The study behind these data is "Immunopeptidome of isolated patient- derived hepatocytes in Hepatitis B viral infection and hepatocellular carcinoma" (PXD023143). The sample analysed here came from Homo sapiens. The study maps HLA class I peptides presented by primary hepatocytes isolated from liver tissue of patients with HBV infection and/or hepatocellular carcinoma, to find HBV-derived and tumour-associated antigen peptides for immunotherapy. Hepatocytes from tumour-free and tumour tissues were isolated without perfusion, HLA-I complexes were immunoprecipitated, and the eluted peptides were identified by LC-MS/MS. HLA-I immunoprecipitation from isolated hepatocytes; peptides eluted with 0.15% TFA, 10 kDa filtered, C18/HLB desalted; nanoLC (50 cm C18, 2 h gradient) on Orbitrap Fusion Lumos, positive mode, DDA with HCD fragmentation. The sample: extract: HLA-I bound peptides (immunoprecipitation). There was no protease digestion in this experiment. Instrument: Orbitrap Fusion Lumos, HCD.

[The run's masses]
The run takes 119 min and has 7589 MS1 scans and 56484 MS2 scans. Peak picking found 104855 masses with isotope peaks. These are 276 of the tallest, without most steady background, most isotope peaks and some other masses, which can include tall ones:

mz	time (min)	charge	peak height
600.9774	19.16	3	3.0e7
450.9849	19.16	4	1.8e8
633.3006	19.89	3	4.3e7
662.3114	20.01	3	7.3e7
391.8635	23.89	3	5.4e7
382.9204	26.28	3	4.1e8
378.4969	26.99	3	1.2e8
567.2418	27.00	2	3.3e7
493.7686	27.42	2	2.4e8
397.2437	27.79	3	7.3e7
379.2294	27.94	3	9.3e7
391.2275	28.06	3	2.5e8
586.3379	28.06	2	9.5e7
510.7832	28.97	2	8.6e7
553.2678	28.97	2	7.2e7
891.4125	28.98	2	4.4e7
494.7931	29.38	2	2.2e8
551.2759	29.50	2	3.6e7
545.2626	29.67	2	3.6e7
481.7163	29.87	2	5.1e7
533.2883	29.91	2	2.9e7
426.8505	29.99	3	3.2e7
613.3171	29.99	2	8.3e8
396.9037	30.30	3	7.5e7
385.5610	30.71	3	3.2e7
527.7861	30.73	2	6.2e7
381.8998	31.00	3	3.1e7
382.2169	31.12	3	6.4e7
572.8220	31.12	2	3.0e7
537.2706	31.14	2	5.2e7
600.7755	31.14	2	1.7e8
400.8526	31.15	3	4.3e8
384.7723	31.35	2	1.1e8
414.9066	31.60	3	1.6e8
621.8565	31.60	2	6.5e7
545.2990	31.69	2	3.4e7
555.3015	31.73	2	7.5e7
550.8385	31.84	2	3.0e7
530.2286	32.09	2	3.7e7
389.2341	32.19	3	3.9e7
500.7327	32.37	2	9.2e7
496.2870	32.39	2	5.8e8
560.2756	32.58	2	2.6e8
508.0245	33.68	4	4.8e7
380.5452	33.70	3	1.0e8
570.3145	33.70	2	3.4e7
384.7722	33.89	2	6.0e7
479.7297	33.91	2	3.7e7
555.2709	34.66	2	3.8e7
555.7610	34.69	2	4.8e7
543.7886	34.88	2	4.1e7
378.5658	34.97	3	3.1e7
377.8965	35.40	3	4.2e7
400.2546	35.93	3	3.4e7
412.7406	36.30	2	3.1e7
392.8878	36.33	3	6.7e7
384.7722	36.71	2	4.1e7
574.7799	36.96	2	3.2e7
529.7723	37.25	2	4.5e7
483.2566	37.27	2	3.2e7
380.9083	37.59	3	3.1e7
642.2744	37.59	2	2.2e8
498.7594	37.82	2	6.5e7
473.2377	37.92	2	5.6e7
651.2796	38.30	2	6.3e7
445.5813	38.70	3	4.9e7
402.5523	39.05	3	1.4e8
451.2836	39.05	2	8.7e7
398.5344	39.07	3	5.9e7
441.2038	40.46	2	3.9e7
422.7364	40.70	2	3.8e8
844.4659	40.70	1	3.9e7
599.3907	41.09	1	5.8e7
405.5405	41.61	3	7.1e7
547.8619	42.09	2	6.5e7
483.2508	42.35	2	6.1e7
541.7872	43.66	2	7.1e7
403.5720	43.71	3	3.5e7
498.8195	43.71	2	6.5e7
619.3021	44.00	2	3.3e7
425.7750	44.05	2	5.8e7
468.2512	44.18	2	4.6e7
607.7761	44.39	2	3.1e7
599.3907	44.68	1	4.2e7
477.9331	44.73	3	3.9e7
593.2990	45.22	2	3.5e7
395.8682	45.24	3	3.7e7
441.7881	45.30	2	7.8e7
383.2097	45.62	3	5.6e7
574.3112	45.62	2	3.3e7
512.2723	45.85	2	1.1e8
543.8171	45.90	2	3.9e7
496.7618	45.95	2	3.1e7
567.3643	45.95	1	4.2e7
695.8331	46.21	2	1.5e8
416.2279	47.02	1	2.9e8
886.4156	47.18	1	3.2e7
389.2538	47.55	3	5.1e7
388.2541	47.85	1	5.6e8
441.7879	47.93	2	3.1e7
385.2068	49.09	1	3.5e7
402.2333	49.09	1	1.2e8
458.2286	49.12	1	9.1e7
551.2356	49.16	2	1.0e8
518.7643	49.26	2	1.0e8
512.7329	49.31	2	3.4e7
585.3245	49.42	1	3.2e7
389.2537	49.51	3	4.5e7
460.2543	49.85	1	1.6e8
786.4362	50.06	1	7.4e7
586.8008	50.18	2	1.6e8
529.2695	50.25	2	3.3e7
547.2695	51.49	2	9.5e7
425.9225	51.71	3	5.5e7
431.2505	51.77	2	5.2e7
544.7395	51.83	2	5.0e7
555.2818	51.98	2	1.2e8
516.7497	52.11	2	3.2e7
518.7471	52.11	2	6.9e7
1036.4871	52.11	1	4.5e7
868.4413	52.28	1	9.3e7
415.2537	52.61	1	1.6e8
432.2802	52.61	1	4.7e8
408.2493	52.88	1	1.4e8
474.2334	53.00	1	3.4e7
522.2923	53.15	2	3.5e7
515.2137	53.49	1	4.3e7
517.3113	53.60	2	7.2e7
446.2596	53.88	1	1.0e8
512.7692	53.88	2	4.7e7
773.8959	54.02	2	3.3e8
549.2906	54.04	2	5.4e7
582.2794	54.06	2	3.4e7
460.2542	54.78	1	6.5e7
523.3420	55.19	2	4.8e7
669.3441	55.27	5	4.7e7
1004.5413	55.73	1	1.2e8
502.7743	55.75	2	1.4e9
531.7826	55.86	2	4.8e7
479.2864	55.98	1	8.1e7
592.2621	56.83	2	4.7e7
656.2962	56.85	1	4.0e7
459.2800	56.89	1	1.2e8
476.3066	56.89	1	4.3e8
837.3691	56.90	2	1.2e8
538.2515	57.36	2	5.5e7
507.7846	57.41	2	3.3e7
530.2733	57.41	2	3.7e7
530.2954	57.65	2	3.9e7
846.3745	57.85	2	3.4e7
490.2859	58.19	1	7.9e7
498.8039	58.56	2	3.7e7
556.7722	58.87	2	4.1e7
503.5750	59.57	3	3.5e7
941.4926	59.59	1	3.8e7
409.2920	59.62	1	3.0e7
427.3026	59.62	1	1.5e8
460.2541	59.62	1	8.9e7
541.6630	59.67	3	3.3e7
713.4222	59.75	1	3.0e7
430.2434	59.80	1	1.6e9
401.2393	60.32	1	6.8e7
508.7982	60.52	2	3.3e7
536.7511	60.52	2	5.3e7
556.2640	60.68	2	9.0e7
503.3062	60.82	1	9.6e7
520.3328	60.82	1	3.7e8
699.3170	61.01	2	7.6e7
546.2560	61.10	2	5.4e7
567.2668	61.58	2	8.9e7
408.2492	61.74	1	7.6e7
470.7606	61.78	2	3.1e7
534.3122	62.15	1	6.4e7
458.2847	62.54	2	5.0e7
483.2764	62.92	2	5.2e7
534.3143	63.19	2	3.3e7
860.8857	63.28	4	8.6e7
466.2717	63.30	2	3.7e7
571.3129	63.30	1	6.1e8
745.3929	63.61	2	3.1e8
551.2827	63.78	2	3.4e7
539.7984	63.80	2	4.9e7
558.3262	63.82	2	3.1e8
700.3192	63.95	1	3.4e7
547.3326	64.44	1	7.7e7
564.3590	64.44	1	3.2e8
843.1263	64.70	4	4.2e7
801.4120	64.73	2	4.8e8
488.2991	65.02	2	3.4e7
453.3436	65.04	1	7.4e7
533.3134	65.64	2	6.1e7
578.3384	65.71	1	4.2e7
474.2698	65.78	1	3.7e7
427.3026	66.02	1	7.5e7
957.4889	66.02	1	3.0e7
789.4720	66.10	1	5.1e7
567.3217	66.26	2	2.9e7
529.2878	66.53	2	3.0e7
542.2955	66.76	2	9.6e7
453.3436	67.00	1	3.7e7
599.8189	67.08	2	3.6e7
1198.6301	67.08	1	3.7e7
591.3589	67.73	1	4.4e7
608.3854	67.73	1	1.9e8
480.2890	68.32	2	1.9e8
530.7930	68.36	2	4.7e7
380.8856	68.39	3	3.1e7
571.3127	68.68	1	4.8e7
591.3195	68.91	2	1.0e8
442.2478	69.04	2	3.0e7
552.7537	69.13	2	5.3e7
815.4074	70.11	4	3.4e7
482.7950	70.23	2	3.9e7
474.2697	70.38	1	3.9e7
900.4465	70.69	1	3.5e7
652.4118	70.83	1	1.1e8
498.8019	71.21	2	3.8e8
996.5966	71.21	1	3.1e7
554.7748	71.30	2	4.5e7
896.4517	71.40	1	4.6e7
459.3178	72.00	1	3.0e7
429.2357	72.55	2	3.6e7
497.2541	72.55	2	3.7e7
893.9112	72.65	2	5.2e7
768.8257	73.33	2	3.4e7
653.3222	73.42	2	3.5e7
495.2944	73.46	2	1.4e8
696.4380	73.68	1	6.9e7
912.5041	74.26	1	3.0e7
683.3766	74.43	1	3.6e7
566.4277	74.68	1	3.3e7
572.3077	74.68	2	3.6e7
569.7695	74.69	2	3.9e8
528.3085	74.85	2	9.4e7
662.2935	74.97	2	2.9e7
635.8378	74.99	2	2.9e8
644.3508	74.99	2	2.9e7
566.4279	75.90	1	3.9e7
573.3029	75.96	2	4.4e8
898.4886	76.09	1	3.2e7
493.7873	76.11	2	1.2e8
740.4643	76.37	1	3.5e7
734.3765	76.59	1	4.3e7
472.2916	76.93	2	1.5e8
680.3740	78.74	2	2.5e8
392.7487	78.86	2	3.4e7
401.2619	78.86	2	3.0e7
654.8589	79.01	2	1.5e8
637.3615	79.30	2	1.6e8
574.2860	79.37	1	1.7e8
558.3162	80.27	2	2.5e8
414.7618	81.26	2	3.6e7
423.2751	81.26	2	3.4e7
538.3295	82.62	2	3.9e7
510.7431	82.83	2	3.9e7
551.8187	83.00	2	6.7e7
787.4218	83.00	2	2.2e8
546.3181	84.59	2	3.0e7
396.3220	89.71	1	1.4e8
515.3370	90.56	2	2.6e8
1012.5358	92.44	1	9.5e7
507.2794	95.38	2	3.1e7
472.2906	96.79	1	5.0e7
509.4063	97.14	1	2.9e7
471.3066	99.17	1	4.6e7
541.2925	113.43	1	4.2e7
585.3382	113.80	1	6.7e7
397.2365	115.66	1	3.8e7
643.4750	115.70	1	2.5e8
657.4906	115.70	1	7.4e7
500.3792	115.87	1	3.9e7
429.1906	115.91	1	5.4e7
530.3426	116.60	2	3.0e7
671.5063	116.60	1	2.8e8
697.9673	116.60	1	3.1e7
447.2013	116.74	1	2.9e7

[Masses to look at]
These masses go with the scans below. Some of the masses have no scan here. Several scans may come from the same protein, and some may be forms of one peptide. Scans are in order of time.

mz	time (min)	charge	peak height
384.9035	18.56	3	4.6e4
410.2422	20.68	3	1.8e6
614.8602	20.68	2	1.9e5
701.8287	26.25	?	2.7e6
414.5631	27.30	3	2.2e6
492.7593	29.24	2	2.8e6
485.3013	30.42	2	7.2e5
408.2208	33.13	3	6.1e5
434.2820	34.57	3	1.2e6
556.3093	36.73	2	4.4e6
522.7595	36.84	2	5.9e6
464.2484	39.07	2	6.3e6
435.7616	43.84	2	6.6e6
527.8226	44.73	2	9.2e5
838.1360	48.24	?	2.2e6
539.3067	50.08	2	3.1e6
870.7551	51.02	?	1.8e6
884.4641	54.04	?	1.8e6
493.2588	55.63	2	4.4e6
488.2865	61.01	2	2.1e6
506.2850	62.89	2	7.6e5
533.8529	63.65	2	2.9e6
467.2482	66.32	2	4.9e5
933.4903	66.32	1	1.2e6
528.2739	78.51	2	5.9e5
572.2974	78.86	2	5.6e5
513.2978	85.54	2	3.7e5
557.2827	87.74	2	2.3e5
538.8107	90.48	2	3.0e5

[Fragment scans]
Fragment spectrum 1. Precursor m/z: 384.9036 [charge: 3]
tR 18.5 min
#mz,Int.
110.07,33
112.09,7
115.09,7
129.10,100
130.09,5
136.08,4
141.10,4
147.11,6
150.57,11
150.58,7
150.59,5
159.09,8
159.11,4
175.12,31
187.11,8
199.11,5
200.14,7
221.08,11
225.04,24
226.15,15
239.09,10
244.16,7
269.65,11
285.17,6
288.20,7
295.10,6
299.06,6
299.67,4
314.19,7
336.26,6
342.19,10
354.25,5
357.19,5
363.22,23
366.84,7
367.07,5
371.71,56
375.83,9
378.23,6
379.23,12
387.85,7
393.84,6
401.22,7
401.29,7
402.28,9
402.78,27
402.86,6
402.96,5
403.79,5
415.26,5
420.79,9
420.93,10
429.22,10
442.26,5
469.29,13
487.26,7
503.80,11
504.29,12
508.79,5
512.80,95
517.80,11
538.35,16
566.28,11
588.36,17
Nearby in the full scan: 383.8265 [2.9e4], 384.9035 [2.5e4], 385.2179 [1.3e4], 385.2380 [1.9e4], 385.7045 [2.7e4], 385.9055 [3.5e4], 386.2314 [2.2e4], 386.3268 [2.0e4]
Ion assignments: 175.12 (y1 +R); 288.20 (y2 +L); 401.29 (y3 +L); 538.35 (y4 +H); 469.29 (y7^2+ +KRD); 512.80 (y8^2+ +S); 503.80 (y8-18^2+); 504.29 (y8-17^2+); 199.11 (b2-17); 299.67 (b5-17^2+); 379.23 (prec-17^3+); 487.26 (SKRD internal); 110.07 (H immonium); 112.09 (R-17 immonium)
Call: KSKRDHLLR
Confidence: secure, 99%

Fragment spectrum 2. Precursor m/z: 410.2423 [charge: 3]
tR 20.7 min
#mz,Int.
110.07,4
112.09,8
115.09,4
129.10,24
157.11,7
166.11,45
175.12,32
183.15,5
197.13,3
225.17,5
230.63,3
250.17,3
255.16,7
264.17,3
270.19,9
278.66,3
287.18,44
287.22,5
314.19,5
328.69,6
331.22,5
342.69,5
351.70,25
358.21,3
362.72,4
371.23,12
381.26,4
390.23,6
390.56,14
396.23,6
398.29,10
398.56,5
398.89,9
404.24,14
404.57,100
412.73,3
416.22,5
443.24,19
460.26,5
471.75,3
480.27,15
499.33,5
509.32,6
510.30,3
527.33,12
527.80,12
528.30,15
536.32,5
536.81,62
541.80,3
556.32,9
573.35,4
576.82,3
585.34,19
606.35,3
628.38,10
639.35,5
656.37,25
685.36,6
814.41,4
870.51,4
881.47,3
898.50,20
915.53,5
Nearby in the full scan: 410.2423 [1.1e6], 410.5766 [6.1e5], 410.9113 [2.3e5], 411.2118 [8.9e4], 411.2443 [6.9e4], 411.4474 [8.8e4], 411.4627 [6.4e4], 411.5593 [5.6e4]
Ion assignments: 175.12 (y1 +R); 331.22 (y2 +R); 166.11 (y2^2+); 460.26 (y3 +E); 230.63 (y3^2+); 573.35 (y4 +I); 287.18 (y4^2+); 351.70 (y5^2+ +E); 416.22 (y6^2+ +E); 480.27 (y7^2+ +K); 536.81 (y8^2+ +L); 358.21 (y8^3+); 270.19 (b2 +RL); 398.29 (b3 +K); 527.33 (b4 +E); 264.17 (b4^2+); 656.37 (b5 +E); 328.69 (b5^2+); 898.50 (b7 +IE); 527.80 (b8^2+ +R); 157.11 (y1-18); 314.19 (y2-17); 443.24 (y3-17); 556.32 (y4-17); 278.66 (y4-17^2+); 685.36 (y5-17); 342.69 (y5-18^2+); 814.41 (y6-17); 471.75 (y7-17^2+); 528.30 (y8-17^2+); 381.26 (b3-17); 509.32 (b4-18); 510.30 (b4-17); 255.16 (b4-18^2+); 639.35 (b5-17); 881.47 (b7-17); 499.33 (a4); 628.38 (a5); 870.51 (a7); 404.24 (prec-18^3+); 404.57 (prec-17^3+); 112.09 (R-17 immonium)
Call: RLKEEIERR
Confidence: secure, 99%

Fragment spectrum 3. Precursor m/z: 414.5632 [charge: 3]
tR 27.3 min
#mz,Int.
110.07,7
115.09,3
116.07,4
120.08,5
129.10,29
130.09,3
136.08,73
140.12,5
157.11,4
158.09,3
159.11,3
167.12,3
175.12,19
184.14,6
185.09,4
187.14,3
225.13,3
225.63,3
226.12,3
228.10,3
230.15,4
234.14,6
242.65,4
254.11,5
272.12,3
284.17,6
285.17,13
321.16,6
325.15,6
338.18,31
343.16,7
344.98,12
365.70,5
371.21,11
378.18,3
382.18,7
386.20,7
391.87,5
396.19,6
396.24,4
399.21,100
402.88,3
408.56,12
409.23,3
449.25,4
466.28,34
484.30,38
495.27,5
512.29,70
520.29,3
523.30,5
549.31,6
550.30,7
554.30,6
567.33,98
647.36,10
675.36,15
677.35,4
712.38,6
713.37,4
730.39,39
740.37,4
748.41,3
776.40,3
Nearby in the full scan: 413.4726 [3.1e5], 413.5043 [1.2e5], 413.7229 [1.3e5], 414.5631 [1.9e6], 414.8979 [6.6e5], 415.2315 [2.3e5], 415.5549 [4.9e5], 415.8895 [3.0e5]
Ion assignments: 175.12 (y1 +R); 338.18 (y2 +Y); 466.28 (y3 +K); 567.33 (y4 +T); 284.17 (y4^2+); 730.39 (y5 +Y); 365.70 (y5^2+); 285.17 (b2 +RQ); 399.21 (b3 +N); 512.29 (b4 +L); 675.36 (b5 +Y); 776.40 (b6 +T); 157.11 (y1-18); 158.09 (y1-17); 321.16 (y2-17); 449.25 (y3-17); 225.13 (y3-17^2+); 549.31 (y4-18); 550.30 (y4-17); 712.38 (y5-18); 713.37 (y5-17); 382.18 (b3-17); 495.27 (b4-17); 371.21 (a3); 484.30 (a4); 647.36 (a5); 748.41 (a6); 408.56 (prec-18^3+); 230.15 (TK internal); 136.08 (Y immonium)
Call: RQNLYTKYR
Confidence: secure, 99%

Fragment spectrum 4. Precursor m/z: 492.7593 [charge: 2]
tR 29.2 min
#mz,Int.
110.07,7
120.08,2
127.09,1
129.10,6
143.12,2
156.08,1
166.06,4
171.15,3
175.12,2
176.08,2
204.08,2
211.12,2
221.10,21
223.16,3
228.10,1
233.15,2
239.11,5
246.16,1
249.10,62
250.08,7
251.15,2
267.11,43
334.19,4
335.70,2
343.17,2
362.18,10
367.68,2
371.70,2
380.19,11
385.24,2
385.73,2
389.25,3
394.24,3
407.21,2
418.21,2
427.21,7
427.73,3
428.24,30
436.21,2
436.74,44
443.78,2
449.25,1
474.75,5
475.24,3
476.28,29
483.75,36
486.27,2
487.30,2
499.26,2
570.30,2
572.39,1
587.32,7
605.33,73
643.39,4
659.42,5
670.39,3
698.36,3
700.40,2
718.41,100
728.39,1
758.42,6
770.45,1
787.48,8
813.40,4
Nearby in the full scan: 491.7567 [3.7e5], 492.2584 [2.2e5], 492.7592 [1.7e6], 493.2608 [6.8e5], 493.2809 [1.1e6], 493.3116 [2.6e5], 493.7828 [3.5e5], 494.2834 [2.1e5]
Ion assignments: 233.15 (y2 +TL); 389.25 (y3 +R); 476.28 (y4 +S); 605.33 (y5 +E); 718.41 (y6 +I); 428.24 (y7^2+ +H); 267.11 (b2 +EH); 380.19 (b3 +I); 427.21 (b7^2+); 587.32 (y5-18); 700.40 (y6-18); 249.10 (b2-18); 362.18 (b3-18); 367.68 (b6-18^2+); 418.21 (b7-18^2+); 239.11 (a2); 483.75 (prec-18^2+); 223.16 (HI-28 internal); 251.15 (HI internal); 486.27 (IESR internal); 110.07 (H immonium)
Call: EHIESRTL
Confidence: secure, 99%
Probably mixed in: ARDGVAQRL (2+), giving 343.17 (b3); 487.30 (y4); 499.26 (b5); 570.30 (b6); 643.39 (y6); 758.42 (y7)

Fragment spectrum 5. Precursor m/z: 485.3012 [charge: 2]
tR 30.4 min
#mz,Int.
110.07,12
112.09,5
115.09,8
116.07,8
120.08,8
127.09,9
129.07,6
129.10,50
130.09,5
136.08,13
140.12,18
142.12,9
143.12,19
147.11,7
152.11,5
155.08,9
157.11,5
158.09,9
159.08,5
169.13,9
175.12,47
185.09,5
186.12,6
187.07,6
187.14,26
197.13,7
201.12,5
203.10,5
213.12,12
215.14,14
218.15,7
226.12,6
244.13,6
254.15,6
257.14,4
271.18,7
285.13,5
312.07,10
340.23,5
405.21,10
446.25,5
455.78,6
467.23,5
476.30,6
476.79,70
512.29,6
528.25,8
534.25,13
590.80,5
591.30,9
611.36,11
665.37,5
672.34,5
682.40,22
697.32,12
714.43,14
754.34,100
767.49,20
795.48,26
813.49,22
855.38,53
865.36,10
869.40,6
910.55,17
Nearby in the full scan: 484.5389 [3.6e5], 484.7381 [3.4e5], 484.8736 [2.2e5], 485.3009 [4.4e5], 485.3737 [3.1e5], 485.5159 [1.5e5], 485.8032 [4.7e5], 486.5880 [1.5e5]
Ion assignments: 175.12 (y1 +R); 714.43 (y7); 813.49 (y8 +V); 512.29 (b5); 611.36 (b6 +V); 682.40 (b7 +A); 795.48 (b8 +L); 157.11 (y1-18); 158.09 (y1-17); 271.18 (y2-17); 665.37 (b7-17); 767.49 (a8); 476.30 (prec-18^2+); 476.79 (prec-17^2+); 112.09 (R-17 immonium)
Call: RVGQAVALR
Confidence: secure, 99%

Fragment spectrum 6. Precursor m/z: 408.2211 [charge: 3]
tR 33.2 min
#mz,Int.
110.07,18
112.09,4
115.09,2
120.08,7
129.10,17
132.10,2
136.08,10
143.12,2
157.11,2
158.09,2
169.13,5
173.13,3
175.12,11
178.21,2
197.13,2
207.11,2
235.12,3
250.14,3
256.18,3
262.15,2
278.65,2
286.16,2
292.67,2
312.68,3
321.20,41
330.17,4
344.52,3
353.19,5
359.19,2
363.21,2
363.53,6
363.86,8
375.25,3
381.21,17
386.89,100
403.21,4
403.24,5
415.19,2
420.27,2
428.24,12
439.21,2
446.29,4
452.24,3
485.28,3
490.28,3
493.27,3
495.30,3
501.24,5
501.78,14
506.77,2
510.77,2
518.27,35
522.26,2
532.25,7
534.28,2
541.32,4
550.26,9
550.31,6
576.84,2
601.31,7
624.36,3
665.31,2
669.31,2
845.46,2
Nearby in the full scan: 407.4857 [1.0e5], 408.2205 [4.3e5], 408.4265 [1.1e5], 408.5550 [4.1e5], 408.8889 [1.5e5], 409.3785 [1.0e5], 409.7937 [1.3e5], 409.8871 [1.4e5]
Ion assignments: 175.12 (y1 +R); 353.19 (y5^2+); 256.18 (b2 +RV); 403.24 (b3 +F); 518.27 (b4 +D); 665.31 (b5 +M(+15.99)); 157.11 (y1-18); 158.09 (y1-17); 428.24 (y3-17); 541.32 (y4-17); 321.20 (y5-64^2+); 120.08 (b2-17^2+); 501.24 (b4-17); 601.31 (b5-64); 375.25 (a3); 490.28 (a4); 386.89 (prec-64^3+); 112.09 (R-17 immonium)
Call: RVFDM(+15.99)LNRR
Confidence: secure, 99%

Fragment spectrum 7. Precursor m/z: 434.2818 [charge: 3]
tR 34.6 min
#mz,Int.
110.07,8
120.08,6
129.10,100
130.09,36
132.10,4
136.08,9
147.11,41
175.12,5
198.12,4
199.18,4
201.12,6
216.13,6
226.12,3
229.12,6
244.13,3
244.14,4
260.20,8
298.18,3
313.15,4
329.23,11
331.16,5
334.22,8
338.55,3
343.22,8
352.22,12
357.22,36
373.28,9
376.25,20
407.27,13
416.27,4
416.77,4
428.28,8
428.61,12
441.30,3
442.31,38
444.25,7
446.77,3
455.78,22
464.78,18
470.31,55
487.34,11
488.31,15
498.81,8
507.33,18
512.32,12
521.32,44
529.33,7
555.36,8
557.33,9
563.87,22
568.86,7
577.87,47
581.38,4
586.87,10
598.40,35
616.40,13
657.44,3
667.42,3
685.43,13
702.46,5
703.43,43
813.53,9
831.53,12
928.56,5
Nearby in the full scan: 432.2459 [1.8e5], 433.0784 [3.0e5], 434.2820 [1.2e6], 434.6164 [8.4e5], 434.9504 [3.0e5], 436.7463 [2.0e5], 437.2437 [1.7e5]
Ion assignments: 147.11 (y1 +K); 260.20 (y2 +L); 373.28 (y3 +L); 488.31 (y4 +D); 616.40 (y5 +K); 703.43 (y6 +S); 352.22 (y6^2+); 831.53 (y7 +K); 416.27 (y7^2+); 244.14 (b2 +RS); 357.22 (b3 +L); 470.31 (b4 +L); 598.40 (b5 +K); 343.22 (b6^2+ +S); 813.53 (b7 +K); 407.27 (b7^2+); 928.56 (b8 +D); 464.78 (b8^2+); 521.32 (b9^2+ +L); 577.87 (b10^2+ +L); 129.10 (y1-18); 130.09 (y1-17); 563.87 (y10-18^2+); 581.38 (b5-17); 667.42 (b6-18); 334.22 (b6-18^2+); 455.78 (b8-18^2+); 512.32 (b9-18^2+); 568.86 (b10-18^2+); 329.23 (a3); 442.31 (a4); 428.28 (prec-18^3+); 428.61 (prec-17^3+); 198.12 (KS-18 internal); 201.12 (SL internal); 216.13 (KS internal); 229.12 (DL internal); 244.13 (KD internal); 313.15 (SKD-18 internal); 331.16 (SKD internal); 444.25 (SKDL internal)
Call: RSLLKSKDLLK
Confidence: secure, 99%

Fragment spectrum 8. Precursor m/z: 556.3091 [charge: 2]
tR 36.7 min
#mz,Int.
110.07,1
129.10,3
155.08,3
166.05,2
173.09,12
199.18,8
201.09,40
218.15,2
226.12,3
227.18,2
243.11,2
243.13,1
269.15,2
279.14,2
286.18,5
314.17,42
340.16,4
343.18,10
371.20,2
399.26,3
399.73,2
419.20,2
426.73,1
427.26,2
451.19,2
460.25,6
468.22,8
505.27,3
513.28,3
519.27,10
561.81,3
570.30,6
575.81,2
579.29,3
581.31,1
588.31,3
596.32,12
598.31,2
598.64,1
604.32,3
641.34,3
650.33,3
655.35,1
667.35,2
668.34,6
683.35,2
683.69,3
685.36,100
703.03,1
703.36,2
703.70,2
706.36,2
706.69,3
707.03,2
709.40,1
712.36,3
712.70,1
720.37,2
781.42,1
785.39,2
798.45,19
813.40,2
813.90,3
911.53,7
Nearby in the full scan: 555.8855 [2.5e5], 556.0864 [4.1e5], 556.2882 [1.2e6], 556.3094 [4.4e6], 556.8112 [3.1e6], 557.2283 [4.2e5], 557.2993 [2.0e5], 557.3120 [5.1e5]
Ion assignments: 218.15 (y2 +KA); 460.25 (y4 +NQ); 588.31 (y5 +Q); 685.36 (y6 +P); 343.18 (y6^2+); 798.45 (y7 +I); 399.73 (y7^2+); 911.53 (y8 +I); 201.09 (b2 +AE); 314.17 (b3 +I); 427.26 (b4 +I); 668.34 (y6-17); 781.42 (y7-17); 173.09 (a2); 286.18 (a3); 399.26 (a4); 199.18 (II-28 internal); 226.12 (PQ internal); 227.18 (II internal); 243.11 (QN internal); 243.13 (EI internal); 340.16 (PQN internal); 371.20 (NQK internal); 468.22 (PQNQ internal); 596.32 (PQNQK internal)
Call: AEIIPQNQKA
Confidence: secure, 99%

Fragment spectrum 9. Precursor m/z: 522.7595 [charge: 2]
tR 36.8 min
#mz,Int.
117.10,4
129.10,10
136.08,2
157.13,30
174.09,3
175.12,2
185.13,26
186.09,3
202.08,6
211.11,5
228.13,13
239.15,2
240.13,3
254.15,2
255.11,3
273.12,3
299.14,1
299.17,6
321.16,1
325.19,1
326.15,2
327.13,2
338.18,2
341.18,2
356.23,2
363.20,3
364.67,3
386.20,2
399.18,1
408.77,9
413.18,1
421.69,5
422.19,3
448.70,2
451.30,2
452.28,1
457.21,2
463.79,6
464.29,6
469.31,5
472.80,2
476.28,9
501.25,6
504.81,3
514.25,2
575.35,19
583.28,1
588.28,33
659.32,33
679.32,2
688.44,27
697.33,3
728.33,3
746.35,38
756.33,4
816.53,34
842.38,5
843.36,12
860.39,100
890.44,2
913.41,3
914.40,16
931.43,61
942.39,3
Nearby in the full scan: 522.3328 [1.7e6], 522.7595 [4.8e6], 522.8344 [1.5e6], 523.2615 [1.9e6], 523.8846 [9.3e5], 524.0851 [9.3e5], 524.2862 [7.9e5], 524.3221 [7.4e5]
Ion assignments: 338.18 (y2 +RY); 501.25 (y3 +Y); 588.28 (y4 +S); 659.32 (y5 +A); 746.35 (y6 +S); 860.39 (y7 +N); 931.43 (y8 +A); 185.13 (b2 +IA); 299.17 (b3 +N); 386.20 (b4 +S); 321.16 (y2-17); 728.33 (y6-18); 364.67 (y6-18^2+); 842.38 (y7-18); 843.36 (y7-17); 421.69 (y7-18^2+); 422.19 (y7-17^2+); 913.41 (y8-18); 914.40 (y8-17); 457.21 (y8-18^2+); 157.13 (a2); 514.25 (prec-17^2+); 174.09 (NS-28 internal); 186.09 (AN internal); 202.08 (NS internal); 255.11 (ANS-18 internal); 273.12 (ANS internal); 136.08 (Y immonium)
Call: IANSASYRY
Confidence: secure, 99%
Probably mixed in: VQKLVLTSR (2+), giving 175.12 (y1); 228.13 (b2); 356.23 (b3); 363.20 (y3); 469.31 (b4); 476.28 (y4); 575.35 (y5); 688.44 (y6); 816.53 (y7)

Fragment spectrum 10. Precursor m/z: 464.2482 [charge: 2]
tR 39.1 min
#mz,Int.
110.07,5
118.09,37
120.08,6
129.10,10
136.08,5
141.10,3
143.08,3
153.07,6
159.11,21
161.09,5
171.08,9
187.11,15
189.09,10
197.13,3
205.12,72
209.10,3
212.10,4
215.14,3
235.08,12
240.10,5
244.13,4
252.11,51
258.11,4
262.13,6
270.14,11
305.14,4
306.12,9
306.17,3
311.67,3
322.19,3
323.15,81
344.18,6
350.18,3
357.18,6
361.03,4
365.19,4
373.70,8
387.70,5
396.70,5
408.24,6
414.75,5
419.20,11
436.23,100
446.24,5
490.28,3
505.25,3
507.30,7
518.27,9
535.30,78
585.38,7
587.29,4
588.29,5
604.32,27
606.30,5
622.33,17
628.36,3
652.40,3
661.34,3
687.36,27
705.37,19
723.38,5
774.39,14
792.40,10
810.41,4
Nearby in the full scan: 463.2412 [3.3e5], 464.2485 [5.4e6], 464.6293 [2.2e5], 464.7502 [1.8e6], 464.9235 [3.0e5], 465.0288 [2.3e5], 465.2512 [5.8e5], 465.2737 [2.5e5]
Ion assignments: 118.09 (y1 +V); 205.12 (y2 +S); 306.17 (y3 +T); 252.11 (b2 +NH); 323.15 (b3 +A); 436.23 (b4 +I); 535.30 (b5 +V); 622.33 (b6 +S); 311.67 (b6^2+); 723.38 (b7 +T); 810.41 (b8 +S); 187.11 (y2-18); 235.08 (b2-17); 305.14 (b3-18); 306.12 (b3-17); 419.20 (b4-17); 518.27 (b5-17); 604.32 (b6-18); 705.37 (b7-18); 792.40 (b8-18); 396.70 (b8-18^2+); 408.24 (a4); 507.30 (a5); 161.09 (ST-28 internal); 171.08 (ST-18 internal); 189.09 (ST internal); 209.10 (HA internal); 322.19 (HAI internal); 110.07 (H immonium)
Call: NHAIVSTSV
Confidence: secure, 99%

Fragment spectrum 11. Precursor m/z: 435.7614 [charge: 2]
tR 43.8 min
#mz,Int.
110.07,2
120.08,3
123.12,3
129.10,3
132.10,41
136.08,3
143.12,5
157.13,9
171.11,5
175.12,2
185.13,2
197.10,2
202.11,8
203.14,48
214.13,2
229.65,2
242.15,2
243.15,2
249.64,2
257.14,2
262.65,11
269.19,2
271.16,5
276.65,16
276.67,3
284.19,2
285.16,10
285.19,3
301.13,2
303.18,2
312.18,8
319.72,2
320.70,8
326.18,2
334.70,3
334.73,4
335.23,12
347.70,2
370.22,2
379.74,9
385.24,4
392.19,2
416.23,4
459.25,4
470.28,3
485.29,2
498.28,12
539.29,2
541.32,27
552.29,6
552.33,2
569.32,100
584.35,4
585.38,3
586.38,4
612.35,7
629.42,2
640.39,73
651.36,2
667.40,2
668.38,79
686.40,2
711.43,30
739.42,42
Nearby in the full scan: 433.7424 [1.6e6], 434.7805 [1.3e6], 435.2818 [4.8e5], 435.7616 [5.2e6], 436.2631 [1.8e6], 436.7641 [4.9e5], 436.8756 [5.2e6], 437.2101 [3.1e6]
Ion assignments: 132.10 (y1 +L); 203.14 (y2 +A); 214.13 (b2 +GR); 370.22 (b4 +VG); 498.28 (b5 +Q); 249.64 (b5^2+); 569.32 (b6 +A); 285.16 (b6^2+); 668.38 (b7 +V); 334.70 (b7^2+); 739.42 (b8 +A); 185.13 (y2-18); 197.10 (b2-17); 552.29 (b6-17); 276.65 (b6-17^2+); 651.36 (b7-17); 326.18 (b7-17^2+); 470.28 (a5); 541.32 (a6); 640.39 (a7); 711.43 (a8); 143.12 (AV-28 internal); 171.11 (AV internal); 242.15 (AVA internal)
Call: GRVGQAVAL
Confidence: secure, 99%

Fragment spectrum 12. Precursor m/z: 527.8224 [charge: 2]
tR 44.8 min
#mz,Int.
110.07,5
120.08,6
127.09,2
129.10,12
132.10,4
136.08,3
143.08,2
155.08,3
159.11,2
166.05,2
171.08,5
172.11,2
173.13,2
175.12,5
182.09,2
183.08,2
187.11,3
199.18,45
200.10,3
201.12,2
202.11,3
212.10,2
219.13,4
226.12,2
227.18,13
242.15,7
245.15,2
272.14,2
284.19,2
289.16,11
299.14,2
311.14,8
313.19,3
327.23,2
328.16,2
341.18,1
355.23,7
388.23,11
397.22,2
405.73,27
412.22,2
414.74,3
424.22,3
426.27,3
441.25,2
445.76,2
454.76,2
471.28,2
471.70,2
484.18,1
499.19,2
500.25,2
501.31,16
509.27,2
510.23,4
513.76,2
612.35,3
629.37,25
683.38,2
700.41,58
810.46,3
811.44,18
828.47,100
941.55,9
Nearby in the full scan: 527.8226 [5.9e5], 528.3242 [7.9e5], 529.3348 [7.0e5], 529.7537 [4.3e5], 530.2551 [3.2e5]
Ion assignments: 175.12 (y1 +R); 289.16 (y2 +N); 388.23 (y3 +V); 501.31 (y4 +L); 629.37 (y5 +Q); 700.41 (y6 +A); 828.47 (y7 +Q); 414.74 (y7^2+); 941.55 (y8 +I); 471.28 (y8^2+); 227.18 (b2 +II); 355.23 (b3 +Q); 426.27 (b4 +A); 272.14 (y2-17); 612.35 (y5-17); 683.38 (y6-17); 811.44 (y7-17); 199.18 (a2); 172.11 (QA-28 internal); 200.10 (QA internal); 242.15 (IQ internal); 313.19 (IQA internal); 328.16 (QAQ internal); 441.25 (IQAQ internal)
Call: IIQAQLVNR
Confidence: secure, 99%

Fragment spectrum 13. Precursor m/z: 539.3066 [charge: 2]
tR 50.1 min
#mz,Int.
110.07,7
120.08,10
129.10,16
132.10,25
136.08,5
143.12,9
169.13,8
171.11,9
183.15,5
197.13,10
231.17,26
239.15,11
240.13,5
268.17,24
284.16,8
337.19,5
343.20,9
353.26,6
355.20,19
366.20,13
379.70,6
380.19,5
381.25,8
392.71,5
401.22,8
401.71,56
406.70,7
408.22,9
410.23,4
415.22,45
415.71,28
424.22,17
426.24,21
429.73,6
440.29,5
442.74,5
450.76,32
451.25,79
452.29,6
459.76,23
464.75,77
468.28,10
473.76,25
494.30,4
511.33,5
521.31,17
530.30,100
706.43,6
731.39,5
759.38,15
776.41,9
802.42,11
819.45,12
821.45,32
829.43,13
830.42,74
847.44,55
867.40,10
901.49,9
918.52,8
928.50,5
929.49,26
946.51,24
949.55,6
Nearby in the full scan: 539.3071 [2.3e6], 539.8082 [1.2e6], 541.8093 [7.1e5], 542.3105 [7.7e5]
Ion assignments: 132.10 (y1 +L); 231.17 (y2 +V); 706.43 (y6); 821.45 (y7 +D); 949.55 (y8 +K); 776.41 (b6); 847.44 (b7 +A); 424.22 (b7^2+); 946.51 (b8 +V); 473.76 (b8^2+); 239.15 (b2-18); 240.13 (b2-17); 759.38 (b6-17); 379.70 (b6-18^2+); 380.19 (b6-17^2+); 829.43 (b7-18); 830.42 (b7-17); 415.22 (b7-18^2+); 415.71 (b7-17^2+); 928.50 (b8-18); 929.49 (b8-17); 464.75 (b8-18^2+); 819.45 (a7); 918.52 (a8); 530.30 (prec-18^2+); 143.12 (AV-28 internal); 171.11 (AV internal); 120.08 (F immonium)
Call: QKDRTFAVL
Confidence: secure, 99%

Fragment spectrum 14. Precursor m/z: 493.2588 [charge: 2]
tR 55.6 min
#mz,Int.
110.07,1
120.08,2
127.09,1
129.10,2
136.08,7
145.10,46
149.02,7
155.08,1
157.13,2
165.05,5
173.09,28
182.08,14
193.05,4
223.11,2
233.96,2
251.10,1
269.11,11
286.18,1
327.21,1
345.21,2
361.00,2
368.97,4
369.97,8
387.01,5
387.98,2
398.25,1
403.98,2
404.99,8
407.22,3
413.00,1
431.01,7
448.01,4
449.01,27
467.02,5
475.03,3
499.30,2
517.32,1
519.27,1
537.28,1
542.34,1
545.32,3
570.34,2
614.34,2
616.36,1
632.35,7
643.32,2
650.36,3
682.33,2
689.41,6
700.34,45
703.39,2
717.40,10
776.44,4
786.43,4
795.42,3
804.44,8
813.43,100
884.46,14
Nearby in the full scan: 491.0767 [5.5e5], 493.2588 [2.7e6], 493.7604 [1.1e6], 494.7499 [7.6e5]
Ion assignments: 182.08 (y1 +Y); 269.11 (y2 +S); 643.32 (y5 +RAF); 700.34 (y6 +G); 813.43 (y7 +L); 407.22 (y7^2+); 884.46 (y8 +A); 173.09 (b2 +TA); 286.18 (b3 +L); 499.30 (b5 +GR); 570.34 (b6 +A); 717.40 (b7 +F); 804.44 (b8 +S); 251.10 (y2-18); 682.33 (y6-18); 795.42 (y7-18); 155.08 (b2-18); 786.43 (b8-18); 145.10 (a2); 542.34 (a6); 689.41 (a7); 776.44 (a8); 327.21 (LGR internal); 398.25 (ALGR internal); 120.08 (F immonium); 136.08 (Y immonium)
Call: TALGRAFSY
Confidence: secure, 99%

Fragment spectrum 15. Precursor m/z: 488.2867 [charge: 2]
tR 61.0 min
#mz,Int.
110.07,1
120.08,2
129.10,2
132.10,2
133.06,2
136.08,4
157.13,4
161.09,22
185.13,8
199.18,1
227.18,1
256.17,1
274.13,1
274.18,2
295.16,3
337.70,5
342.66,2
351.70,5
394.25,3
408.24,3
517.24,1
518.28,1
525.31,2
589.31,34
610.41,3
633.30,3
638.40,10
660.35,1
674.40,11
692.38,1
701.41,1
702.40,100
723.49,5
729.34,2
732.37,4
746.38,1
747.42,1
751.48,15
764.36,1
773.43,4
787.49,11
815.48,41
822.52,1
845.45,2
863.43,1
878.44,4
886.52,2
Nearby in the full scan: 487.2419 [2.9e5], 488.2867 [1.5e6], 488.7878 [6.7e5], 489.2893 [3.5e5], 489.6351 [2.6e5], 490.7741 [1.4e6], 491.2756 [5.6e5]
Ion assignments: 161.09 (y2 +AA); 274.18 (y3 +L); 589.31 (b5); 295.16 (b5^2+); 702.40 (b6 +I); 351.70 (b6^2+); 815.48 (b7 +L); 408.24 (b7^2+); 886.52 (b8 +A); 256.17 (y3-18); 525.31 (b5-64); 638.40 (b6-64); 751.48 (b7-64); 822.52 (b8-64); 674.40 (a6); 787.49 (a7); 157.13 (IA-28 internal); 185.13 (IA internal); 199.18 (IL-28 internal); 227.18 (IL internal)
Call: M(+15.99)RTIAILAA
Confidence: uncertain, 50%
Alternatives: M(+15.99)RTLAILAA (uncertain, 50%)

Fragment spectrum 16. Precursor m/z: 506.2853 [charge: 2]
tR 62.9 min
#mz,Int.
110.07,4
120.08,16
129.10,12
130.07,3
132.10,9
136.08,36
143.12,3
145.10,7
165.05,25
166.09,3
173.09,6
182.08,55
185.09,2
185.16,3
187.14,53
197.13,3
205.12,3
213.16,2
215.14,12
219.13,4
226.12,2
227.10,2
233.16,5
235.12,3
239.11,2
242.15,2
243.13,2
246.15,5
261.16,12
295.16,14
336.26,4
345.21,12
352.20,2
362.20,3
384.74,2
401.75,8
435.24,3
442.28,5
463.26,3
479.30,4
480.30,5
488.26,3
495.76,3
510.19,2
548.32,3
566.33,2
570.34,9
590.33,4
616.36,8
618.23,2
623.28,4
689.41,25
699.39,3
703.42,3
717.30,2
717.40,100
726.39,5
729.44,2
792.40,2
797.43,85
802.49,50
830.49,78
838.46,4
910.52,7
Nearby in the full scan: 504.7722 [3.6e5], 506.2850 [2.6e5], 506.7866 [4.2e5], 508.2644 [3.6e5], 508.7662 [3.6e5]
Ion assignments: 182.08 (y1 +Y); 295.16 (y2 +L); 726.39 (y6); 797.43 (y7 +A); 910.52 (y8 +L); 215.14 (b2 +TL); 442.28 (b4 +AR); 570.34 (b6 +AG); 717.40 (b7 +F); 830.49 (b8 +L); 197.13 (b2-18); 699.39 (b7-18); 187.14 (a2); 689.41 (a7); 802.49 (a8); 233.16 (FL-28 internal); 261.16 (FL internal); 120.08 (F immonium); 136.08 (Y immonium)
Call: TLARAGFLY
Confidence: secure, 99%

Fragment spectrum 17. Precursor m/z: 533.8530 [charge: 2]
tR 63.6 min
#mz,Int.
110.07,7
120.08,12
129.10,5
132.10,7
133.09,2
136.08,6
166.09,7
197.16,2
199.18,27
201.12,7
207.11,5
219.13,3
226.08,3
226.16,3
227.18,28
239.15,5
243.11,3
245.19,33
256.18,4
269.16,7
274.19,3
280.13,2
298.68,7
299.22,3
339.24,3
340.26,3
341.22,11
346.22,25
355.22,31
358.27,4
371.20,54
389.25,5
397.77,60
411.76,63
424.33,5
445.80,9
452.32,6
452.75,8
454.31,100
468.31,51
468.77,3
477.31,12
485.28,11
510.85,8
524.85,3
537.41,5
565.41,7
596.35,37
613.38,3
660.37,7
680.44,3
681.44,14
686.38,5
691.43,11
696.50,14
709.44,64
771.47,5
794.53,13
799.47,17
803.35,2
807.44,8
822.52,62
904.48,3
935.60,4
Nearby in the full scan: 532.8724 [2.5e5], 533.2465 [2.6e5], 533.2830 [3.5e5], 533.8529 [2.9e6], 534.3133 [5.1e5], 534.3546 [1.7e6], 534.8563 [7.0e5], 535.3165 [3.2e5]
Ion assignments: 132.10 (y1 +L); 245.19 (y2 +L); 358.27 (y3 +L); 696.50 (y6 +PKI); 256.18 (b2 +VR); 371.20 (b3 +D); 596.35 (b5 +PK); 298.68 (b5^2+); 709.44 (b6 +I); 355.22 (b6^2+); 822.52 (b7 +L); 411.76 (b7^2+); 935.60 (b8 +L); 468.31 (b8^2+); 227.18 (y2-18); 340.26 (y3-18); 239.15 (b2-17); 691.43 (b6-18); 346.22 (b6-18^2+); 681.44 (a6); 794.53 (a7); 524.85 (prec-18^2+); 226.16 (PK internal); 339.24 (PKI internal); 452.32 (PKIL internal); 565.41 (PKILL internal)
Call: VRDPKILLL
Confidence: secure, 99%

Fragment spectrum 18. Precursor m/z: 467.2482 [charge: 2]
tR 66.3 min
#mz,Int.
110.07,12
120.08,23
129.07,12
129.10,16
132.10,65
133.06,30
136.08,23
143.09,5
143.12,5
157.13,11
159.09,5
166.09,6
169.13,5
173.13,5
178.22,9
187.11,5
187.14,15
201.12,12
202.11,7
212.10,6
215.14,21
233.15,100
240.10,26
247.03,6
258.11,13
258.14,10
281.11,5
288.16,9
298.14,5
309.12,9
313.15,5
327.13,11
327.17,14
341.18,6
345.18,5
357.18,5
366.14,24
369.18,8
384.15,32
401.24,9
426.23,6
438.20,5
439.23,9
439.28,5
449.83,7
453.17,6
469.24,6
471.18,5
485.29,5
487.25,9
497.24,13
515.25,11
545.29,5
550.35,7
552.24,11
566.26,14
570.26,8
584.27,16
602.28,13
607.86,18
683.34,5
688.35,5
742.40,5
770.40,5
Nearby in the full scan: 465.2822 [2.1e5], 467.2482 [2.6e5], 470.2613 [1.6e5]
Ion assignments: 132.10 (y1 +L); 233.15 (y2 +T); 258.11 (b2 +EQ); 515.25 (b5 +SGL); 602.28 (b6 +S); 215.14 (y2-18); 401.24 (y4-18); 240.10 (b2-18); 327.13 (b3-18); 384.15 (b4-18); 497.24 (b5-18); 584.27 (b6-18); 683.34 (b7-18); 487.25 (a5); 173.13 (LS-28 internal); 187.11 (SV internal); 201.12 (LS internal); 258.14 (SGL internal); 288.16 (SVT internal); 345.18 (SGLS internal)
Call: EQSGLSVTL
Confidence: secure, 99%

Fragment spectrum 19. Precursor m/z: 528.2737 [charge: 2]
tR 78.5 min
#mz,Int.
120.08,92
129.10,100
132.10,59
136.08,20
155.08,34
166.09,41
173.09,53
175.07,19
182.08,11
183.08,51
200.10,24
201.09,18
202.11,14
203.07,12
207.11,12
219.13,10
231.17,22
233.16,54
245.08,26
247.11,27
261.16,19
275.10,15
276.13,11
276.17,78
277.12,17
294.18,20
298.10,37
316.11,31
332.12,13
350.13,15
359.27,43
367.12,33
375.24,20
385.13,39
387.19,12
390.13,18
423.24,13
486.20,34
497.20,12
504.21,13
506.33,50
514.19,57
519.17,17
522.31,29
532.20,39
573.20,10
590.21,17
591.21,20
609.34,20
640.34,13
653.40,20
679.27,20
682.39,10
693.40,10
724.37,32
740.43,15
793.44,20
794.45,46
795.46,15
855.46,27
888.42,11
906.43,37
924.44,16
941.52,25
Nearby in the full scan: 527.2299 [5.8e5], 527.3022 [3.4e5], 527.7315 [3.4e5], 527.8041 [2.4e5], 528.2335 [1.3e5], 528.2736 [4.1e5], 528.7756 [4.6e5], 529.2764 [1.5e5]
Ion assignments: 132.10 (y1 +L); 231.17 (y2 +V); 359.27 (y3 +K); 506.33 (y4 +F); 653.40 (y5 +F); 740.43 (y6 +S); 855.46 (y7 +D); 201.09 (b2 +EA); 316.11 (b3 +D); 183.08 (b2-18); 298.10 (b3-18); 385.13 (b4-18); 532.20 (b5-18); 679.27 (b6-18); 906.43 (b8-18); 173.09 (a2); 332.12 (DSF-18 internal); 350.13 (DSF internal); 375.24 (FKV internal); 423.24 (FFK internal); 497.20 (DSFF internal); 522.31 (FFKV internal); 120.08 (F immonium)
Call: EADSFFKVL
Confidence: secure, 99%

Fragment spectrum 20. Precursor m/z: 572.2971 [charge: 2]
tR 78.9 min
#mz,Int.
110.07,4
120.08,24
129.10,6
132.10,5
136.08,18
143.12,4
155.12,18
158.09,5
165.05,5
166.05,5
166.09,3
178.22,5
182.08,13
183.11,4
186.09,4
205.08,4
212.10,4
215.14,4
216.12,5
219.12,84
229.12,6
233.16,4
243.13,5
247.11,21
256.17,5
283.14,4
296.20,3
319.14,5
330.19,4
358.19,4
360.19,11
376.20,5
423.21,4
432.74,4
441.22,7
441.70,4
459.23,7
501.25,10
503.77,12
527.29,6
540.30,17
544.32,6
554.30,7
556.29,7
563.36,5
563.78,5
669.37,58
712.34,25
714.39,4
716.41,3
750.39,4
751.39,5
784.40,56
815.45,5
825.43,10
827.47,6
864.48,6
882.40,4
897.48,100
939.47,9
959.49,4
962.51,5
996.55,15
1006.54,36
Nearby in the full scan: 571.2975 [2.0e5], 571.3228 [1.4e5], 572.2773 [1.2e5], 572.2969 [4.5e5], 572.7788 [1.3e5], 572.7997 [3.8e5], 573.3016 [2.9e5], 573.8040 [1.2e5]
Ion assignments: 182.08 (y1 +Y); 556.29 (y4 +RAF); 669.37 (y5 +L); 784.40 (y6 +D); 897.48 (y7 +L); 996.55 (y8 +V); 247.11 (b2 +M(+15.99)V); 360.19 (b3 +L); 815.45 (b7); 962.51 (b8 +F); 183.11 (b2-64); 296.20 (b3-64); 219.12 (a2); 540.30 (prec-64^2+); 563.78 (prec-17^2+); 229.12 (LD internal); 120.08 (F immonium); 136.08 (Y immonium)
Call: M(+15.99)VLDLRAFY
Confidence: secure, 99%

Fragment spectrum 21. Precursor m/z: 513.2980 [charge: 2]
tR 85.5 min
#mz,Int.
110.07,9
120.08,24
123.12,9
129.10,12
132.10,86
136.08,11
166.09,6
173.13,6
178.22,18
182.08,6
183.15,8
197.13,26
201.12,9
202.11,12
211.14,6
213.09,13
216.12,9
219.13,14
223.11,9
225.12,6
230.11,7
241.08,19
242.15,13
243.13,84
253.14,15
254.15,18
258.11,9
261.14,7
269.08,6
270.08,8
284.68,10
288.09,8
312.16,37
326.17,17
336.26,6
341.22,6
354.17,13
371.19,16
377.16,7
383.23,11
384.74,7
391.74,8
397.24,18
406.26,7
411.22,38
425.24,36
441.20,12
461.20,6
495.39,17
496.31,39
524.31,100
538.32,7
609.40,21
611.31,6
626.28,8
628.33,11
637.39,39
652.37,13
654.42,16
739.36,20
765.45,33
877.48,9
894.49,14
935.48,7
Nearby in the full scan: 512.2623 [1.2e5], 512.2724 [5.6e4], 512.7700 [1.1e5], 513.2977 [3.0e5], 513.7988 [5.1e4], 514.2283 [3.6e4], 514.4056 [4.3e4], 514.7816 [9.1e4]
Ion assignments: 132.10 (y1 +L); 261.14 (y2 +E); 211.14 (b2 +LP); 326.17 (b3 +D); 425.24 (b4 +V); 524.31 (b5 +V); 637.39 (b6 +L); 765.45 (b7 +Q); 894.49 (b8 +E); 243.13 (y2-18); 371.19 (y3-18); 183.15 (a2); 397.24 (a4); 496.31 (a5); 609.40 (a6); 213.09 (PD internal); 230.11 (QE-28 internal); 242.15 (LQ internal); 258.11 (QE internal); 312.16 (PDV internal); 341.22 (VLQ internal); 411.22 (PDVV internal); 652.37 (PDVVLQ internal)
Call: LPDVVLQEL
Confidence: probable, 90%
Alternatives: PLEAIQLEL (outside chance, 10%)

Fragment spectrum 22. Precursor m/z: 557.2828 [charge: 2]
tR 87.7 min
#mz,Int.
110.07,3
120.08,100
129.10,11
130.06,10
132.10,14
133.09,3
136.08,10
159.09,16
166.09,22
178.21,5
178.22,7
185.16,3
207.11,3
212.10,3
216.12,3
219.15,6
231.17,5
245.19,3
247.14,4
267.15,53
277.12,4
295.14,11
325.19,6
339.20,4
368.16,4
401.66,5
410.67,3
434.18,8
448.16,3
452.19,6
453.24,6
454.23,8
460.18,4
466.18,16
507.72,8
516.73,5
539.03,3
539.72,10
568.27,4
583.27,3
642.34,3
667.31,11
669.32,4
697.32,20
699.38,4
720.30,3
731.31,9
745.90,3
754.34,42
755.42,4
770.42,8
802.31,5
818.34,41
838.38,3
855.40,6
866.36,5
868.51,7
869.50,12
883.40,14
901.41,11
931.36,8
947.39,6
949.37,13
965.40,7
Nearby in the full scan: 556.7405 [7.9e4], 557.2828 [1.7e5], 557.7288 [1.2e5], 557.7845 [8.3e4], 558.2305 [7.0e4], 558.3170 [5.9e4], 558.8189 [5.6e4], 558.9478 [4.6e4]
Ion assignments: 132.10 (y1 +L); 231.17 (y2 +V); 212.10 (b2 +NP); 325.19 (b3 +L); 453.24 (b4 +Q); 568.27 (b5 +D); 697.32 (b6 +E); 883.40 (b7 +W); 866.36 (b7-17); 669.32 (a6); 855.40 (a7); 159.09 (W immonium)
Call: NPLQDEWVL
Confidence: probable, 90%

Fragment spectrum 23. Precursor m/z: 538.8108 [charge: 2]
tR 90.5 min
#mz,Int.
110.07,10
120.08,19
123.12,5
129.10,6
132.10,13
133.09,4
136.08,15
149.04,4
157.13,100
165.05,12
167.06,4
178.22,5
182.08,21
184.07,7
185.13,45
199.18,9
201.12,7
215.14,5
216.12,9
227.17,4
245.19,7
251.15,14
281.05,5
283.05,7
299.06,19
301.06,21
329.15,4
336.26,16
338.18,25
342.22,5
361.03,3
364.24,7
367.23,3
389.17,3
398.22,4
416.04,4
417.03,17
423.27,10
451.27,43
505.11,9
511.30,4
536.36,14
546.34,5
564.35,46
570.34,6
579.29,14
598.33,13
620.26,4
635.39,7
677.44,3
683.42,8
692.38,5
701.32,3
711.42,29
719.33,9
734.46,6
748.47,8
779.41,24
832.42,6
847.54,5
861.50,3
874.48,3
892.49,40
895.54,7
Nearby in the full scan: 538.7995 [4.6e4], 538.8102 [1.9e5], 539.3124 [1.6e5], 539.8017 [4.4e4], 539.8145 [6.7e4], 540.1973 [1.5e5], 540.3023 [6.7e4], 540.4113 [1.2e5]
Ion assignments: 182.08 (y1 +Y); 329.15 (y2 +F); 579.29 (y4 +HL); 692.38 (y5 +L); 779.41 (y6 +S); 892.49 (y7 +L); 185.13 (b2 +AL); 635.39 (b6); 748.47 (b7 +L); 895.54 (b8 +F); 874.48 (y7-18); 367.23 (b4-18); 157.13 (a2); 199.18 (LL-28 internal); 201.12 (LS internal); 227.17 (LL internal); 251.15 (LH internal); 338.18 (SLH internal); 364.24 (LHL internal); 398.22 (HLF internal); 451.27 (LSLH internal); 511.30 (LHLF internal); 110.07 (H immonium); 120.08 (F immonium); 136.08 (Y immonium)
Call: ALLSLHLFY
Confidence: secure, 99%

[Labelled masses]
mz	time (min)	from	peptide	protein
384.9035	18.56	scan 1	KSKRDHLLR	ITPRID2
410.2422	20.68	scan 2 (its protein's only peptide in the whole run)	RLKEEIERR	CALD1 (rests on one peptide)
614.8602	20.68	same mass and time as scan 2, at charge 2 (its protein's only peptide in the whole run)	RLKEEIERR	CALD1 (rests on one peptide)
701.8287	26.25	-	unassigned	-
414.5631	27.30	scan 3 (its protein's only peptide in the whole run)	RQNLYTKYR	TRIM34 (rests on one peptide)
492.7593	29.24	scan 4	EHIESRTL	PLIN2
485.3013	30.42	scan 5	RVGQAVALR	CTBP1
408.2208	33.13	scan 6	RVFDM(+15.99)LNRR	EIF4A1 (or a close relative)
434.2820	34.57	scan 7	RSLLKSKDLLK	ITPRID2
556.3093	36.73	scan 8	AEIIPQNQKA	ATP5PD
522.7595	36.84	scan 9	IANSASYRY	ABCB11
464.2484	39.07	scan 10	NHAIVSTSV	PSMC1
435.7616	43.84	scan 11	GRVGQAVAL	CTBP1
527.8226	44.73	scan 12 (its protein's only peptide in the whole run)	IIQAQLVNR	CEP63 (rests on one peptide)
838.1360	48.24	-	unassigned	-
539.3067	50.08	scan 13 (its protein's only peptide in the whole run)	QKDRTFAVL	CRBN (rests on one peptide)
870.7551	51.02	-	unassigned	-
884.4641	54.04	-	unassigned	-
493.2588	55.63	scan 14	TALGRAFSY	ABCB11
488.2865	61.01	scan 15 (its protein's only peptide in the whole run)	M(+15.99)RTIAILAA (I or L uncertain)	DEFA5 (or a close relative) (rests on one peptide)
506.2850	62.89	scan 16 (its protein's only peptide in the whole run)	TLARAGFLY	XIAP (rests on one peptide)
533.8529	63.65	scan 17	VRDPKILLL	ABCB11
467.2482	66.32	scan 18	EQSGLSVTL	HPS3
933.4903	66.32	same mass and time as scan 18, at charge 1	EQSGLSVTL	HPS3
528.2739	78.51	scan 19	EADSFFKVL	HPS3
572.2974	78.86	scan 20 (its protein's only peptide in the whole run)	M(+15.99)VLDLRAFY	PSME2 (rests on one peptide)
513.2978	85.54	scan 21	LPDVVLQEL	HPS3
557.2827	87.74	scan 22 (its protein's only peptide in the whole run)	NPLQDEWVL	GALT (rests on one peptide)
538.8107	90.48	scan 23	ALLSLHLFY	EPHB4

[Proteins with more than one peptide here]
- Scans 1 and 7: 2 peptides of Protein ITPRID2 (ITPRID2, P28290). These scans cover residues 492-500 and 712-722 of its 1259 residues.
- Scans 5 and 11: 2 peptides of C-terminal-binding protein 1 (CTBP1, Q13363). These scans cover residues 183-192 of its 440 residues.
- Scans 9, 14 and 17: 3 peptides of Bile salt export pump (ABCB11, O95342). These scans cover residues 994-1002, 1029-1037 and 1234-1242 of its 1321 residues.
- Scans 18, 19 and 21: 3 peptides of BLOC-2 complex member HPS3 (HPS3, Q969F9). These scans cover residues 266-274, 758-766 and 790-798 of its 1004 residues.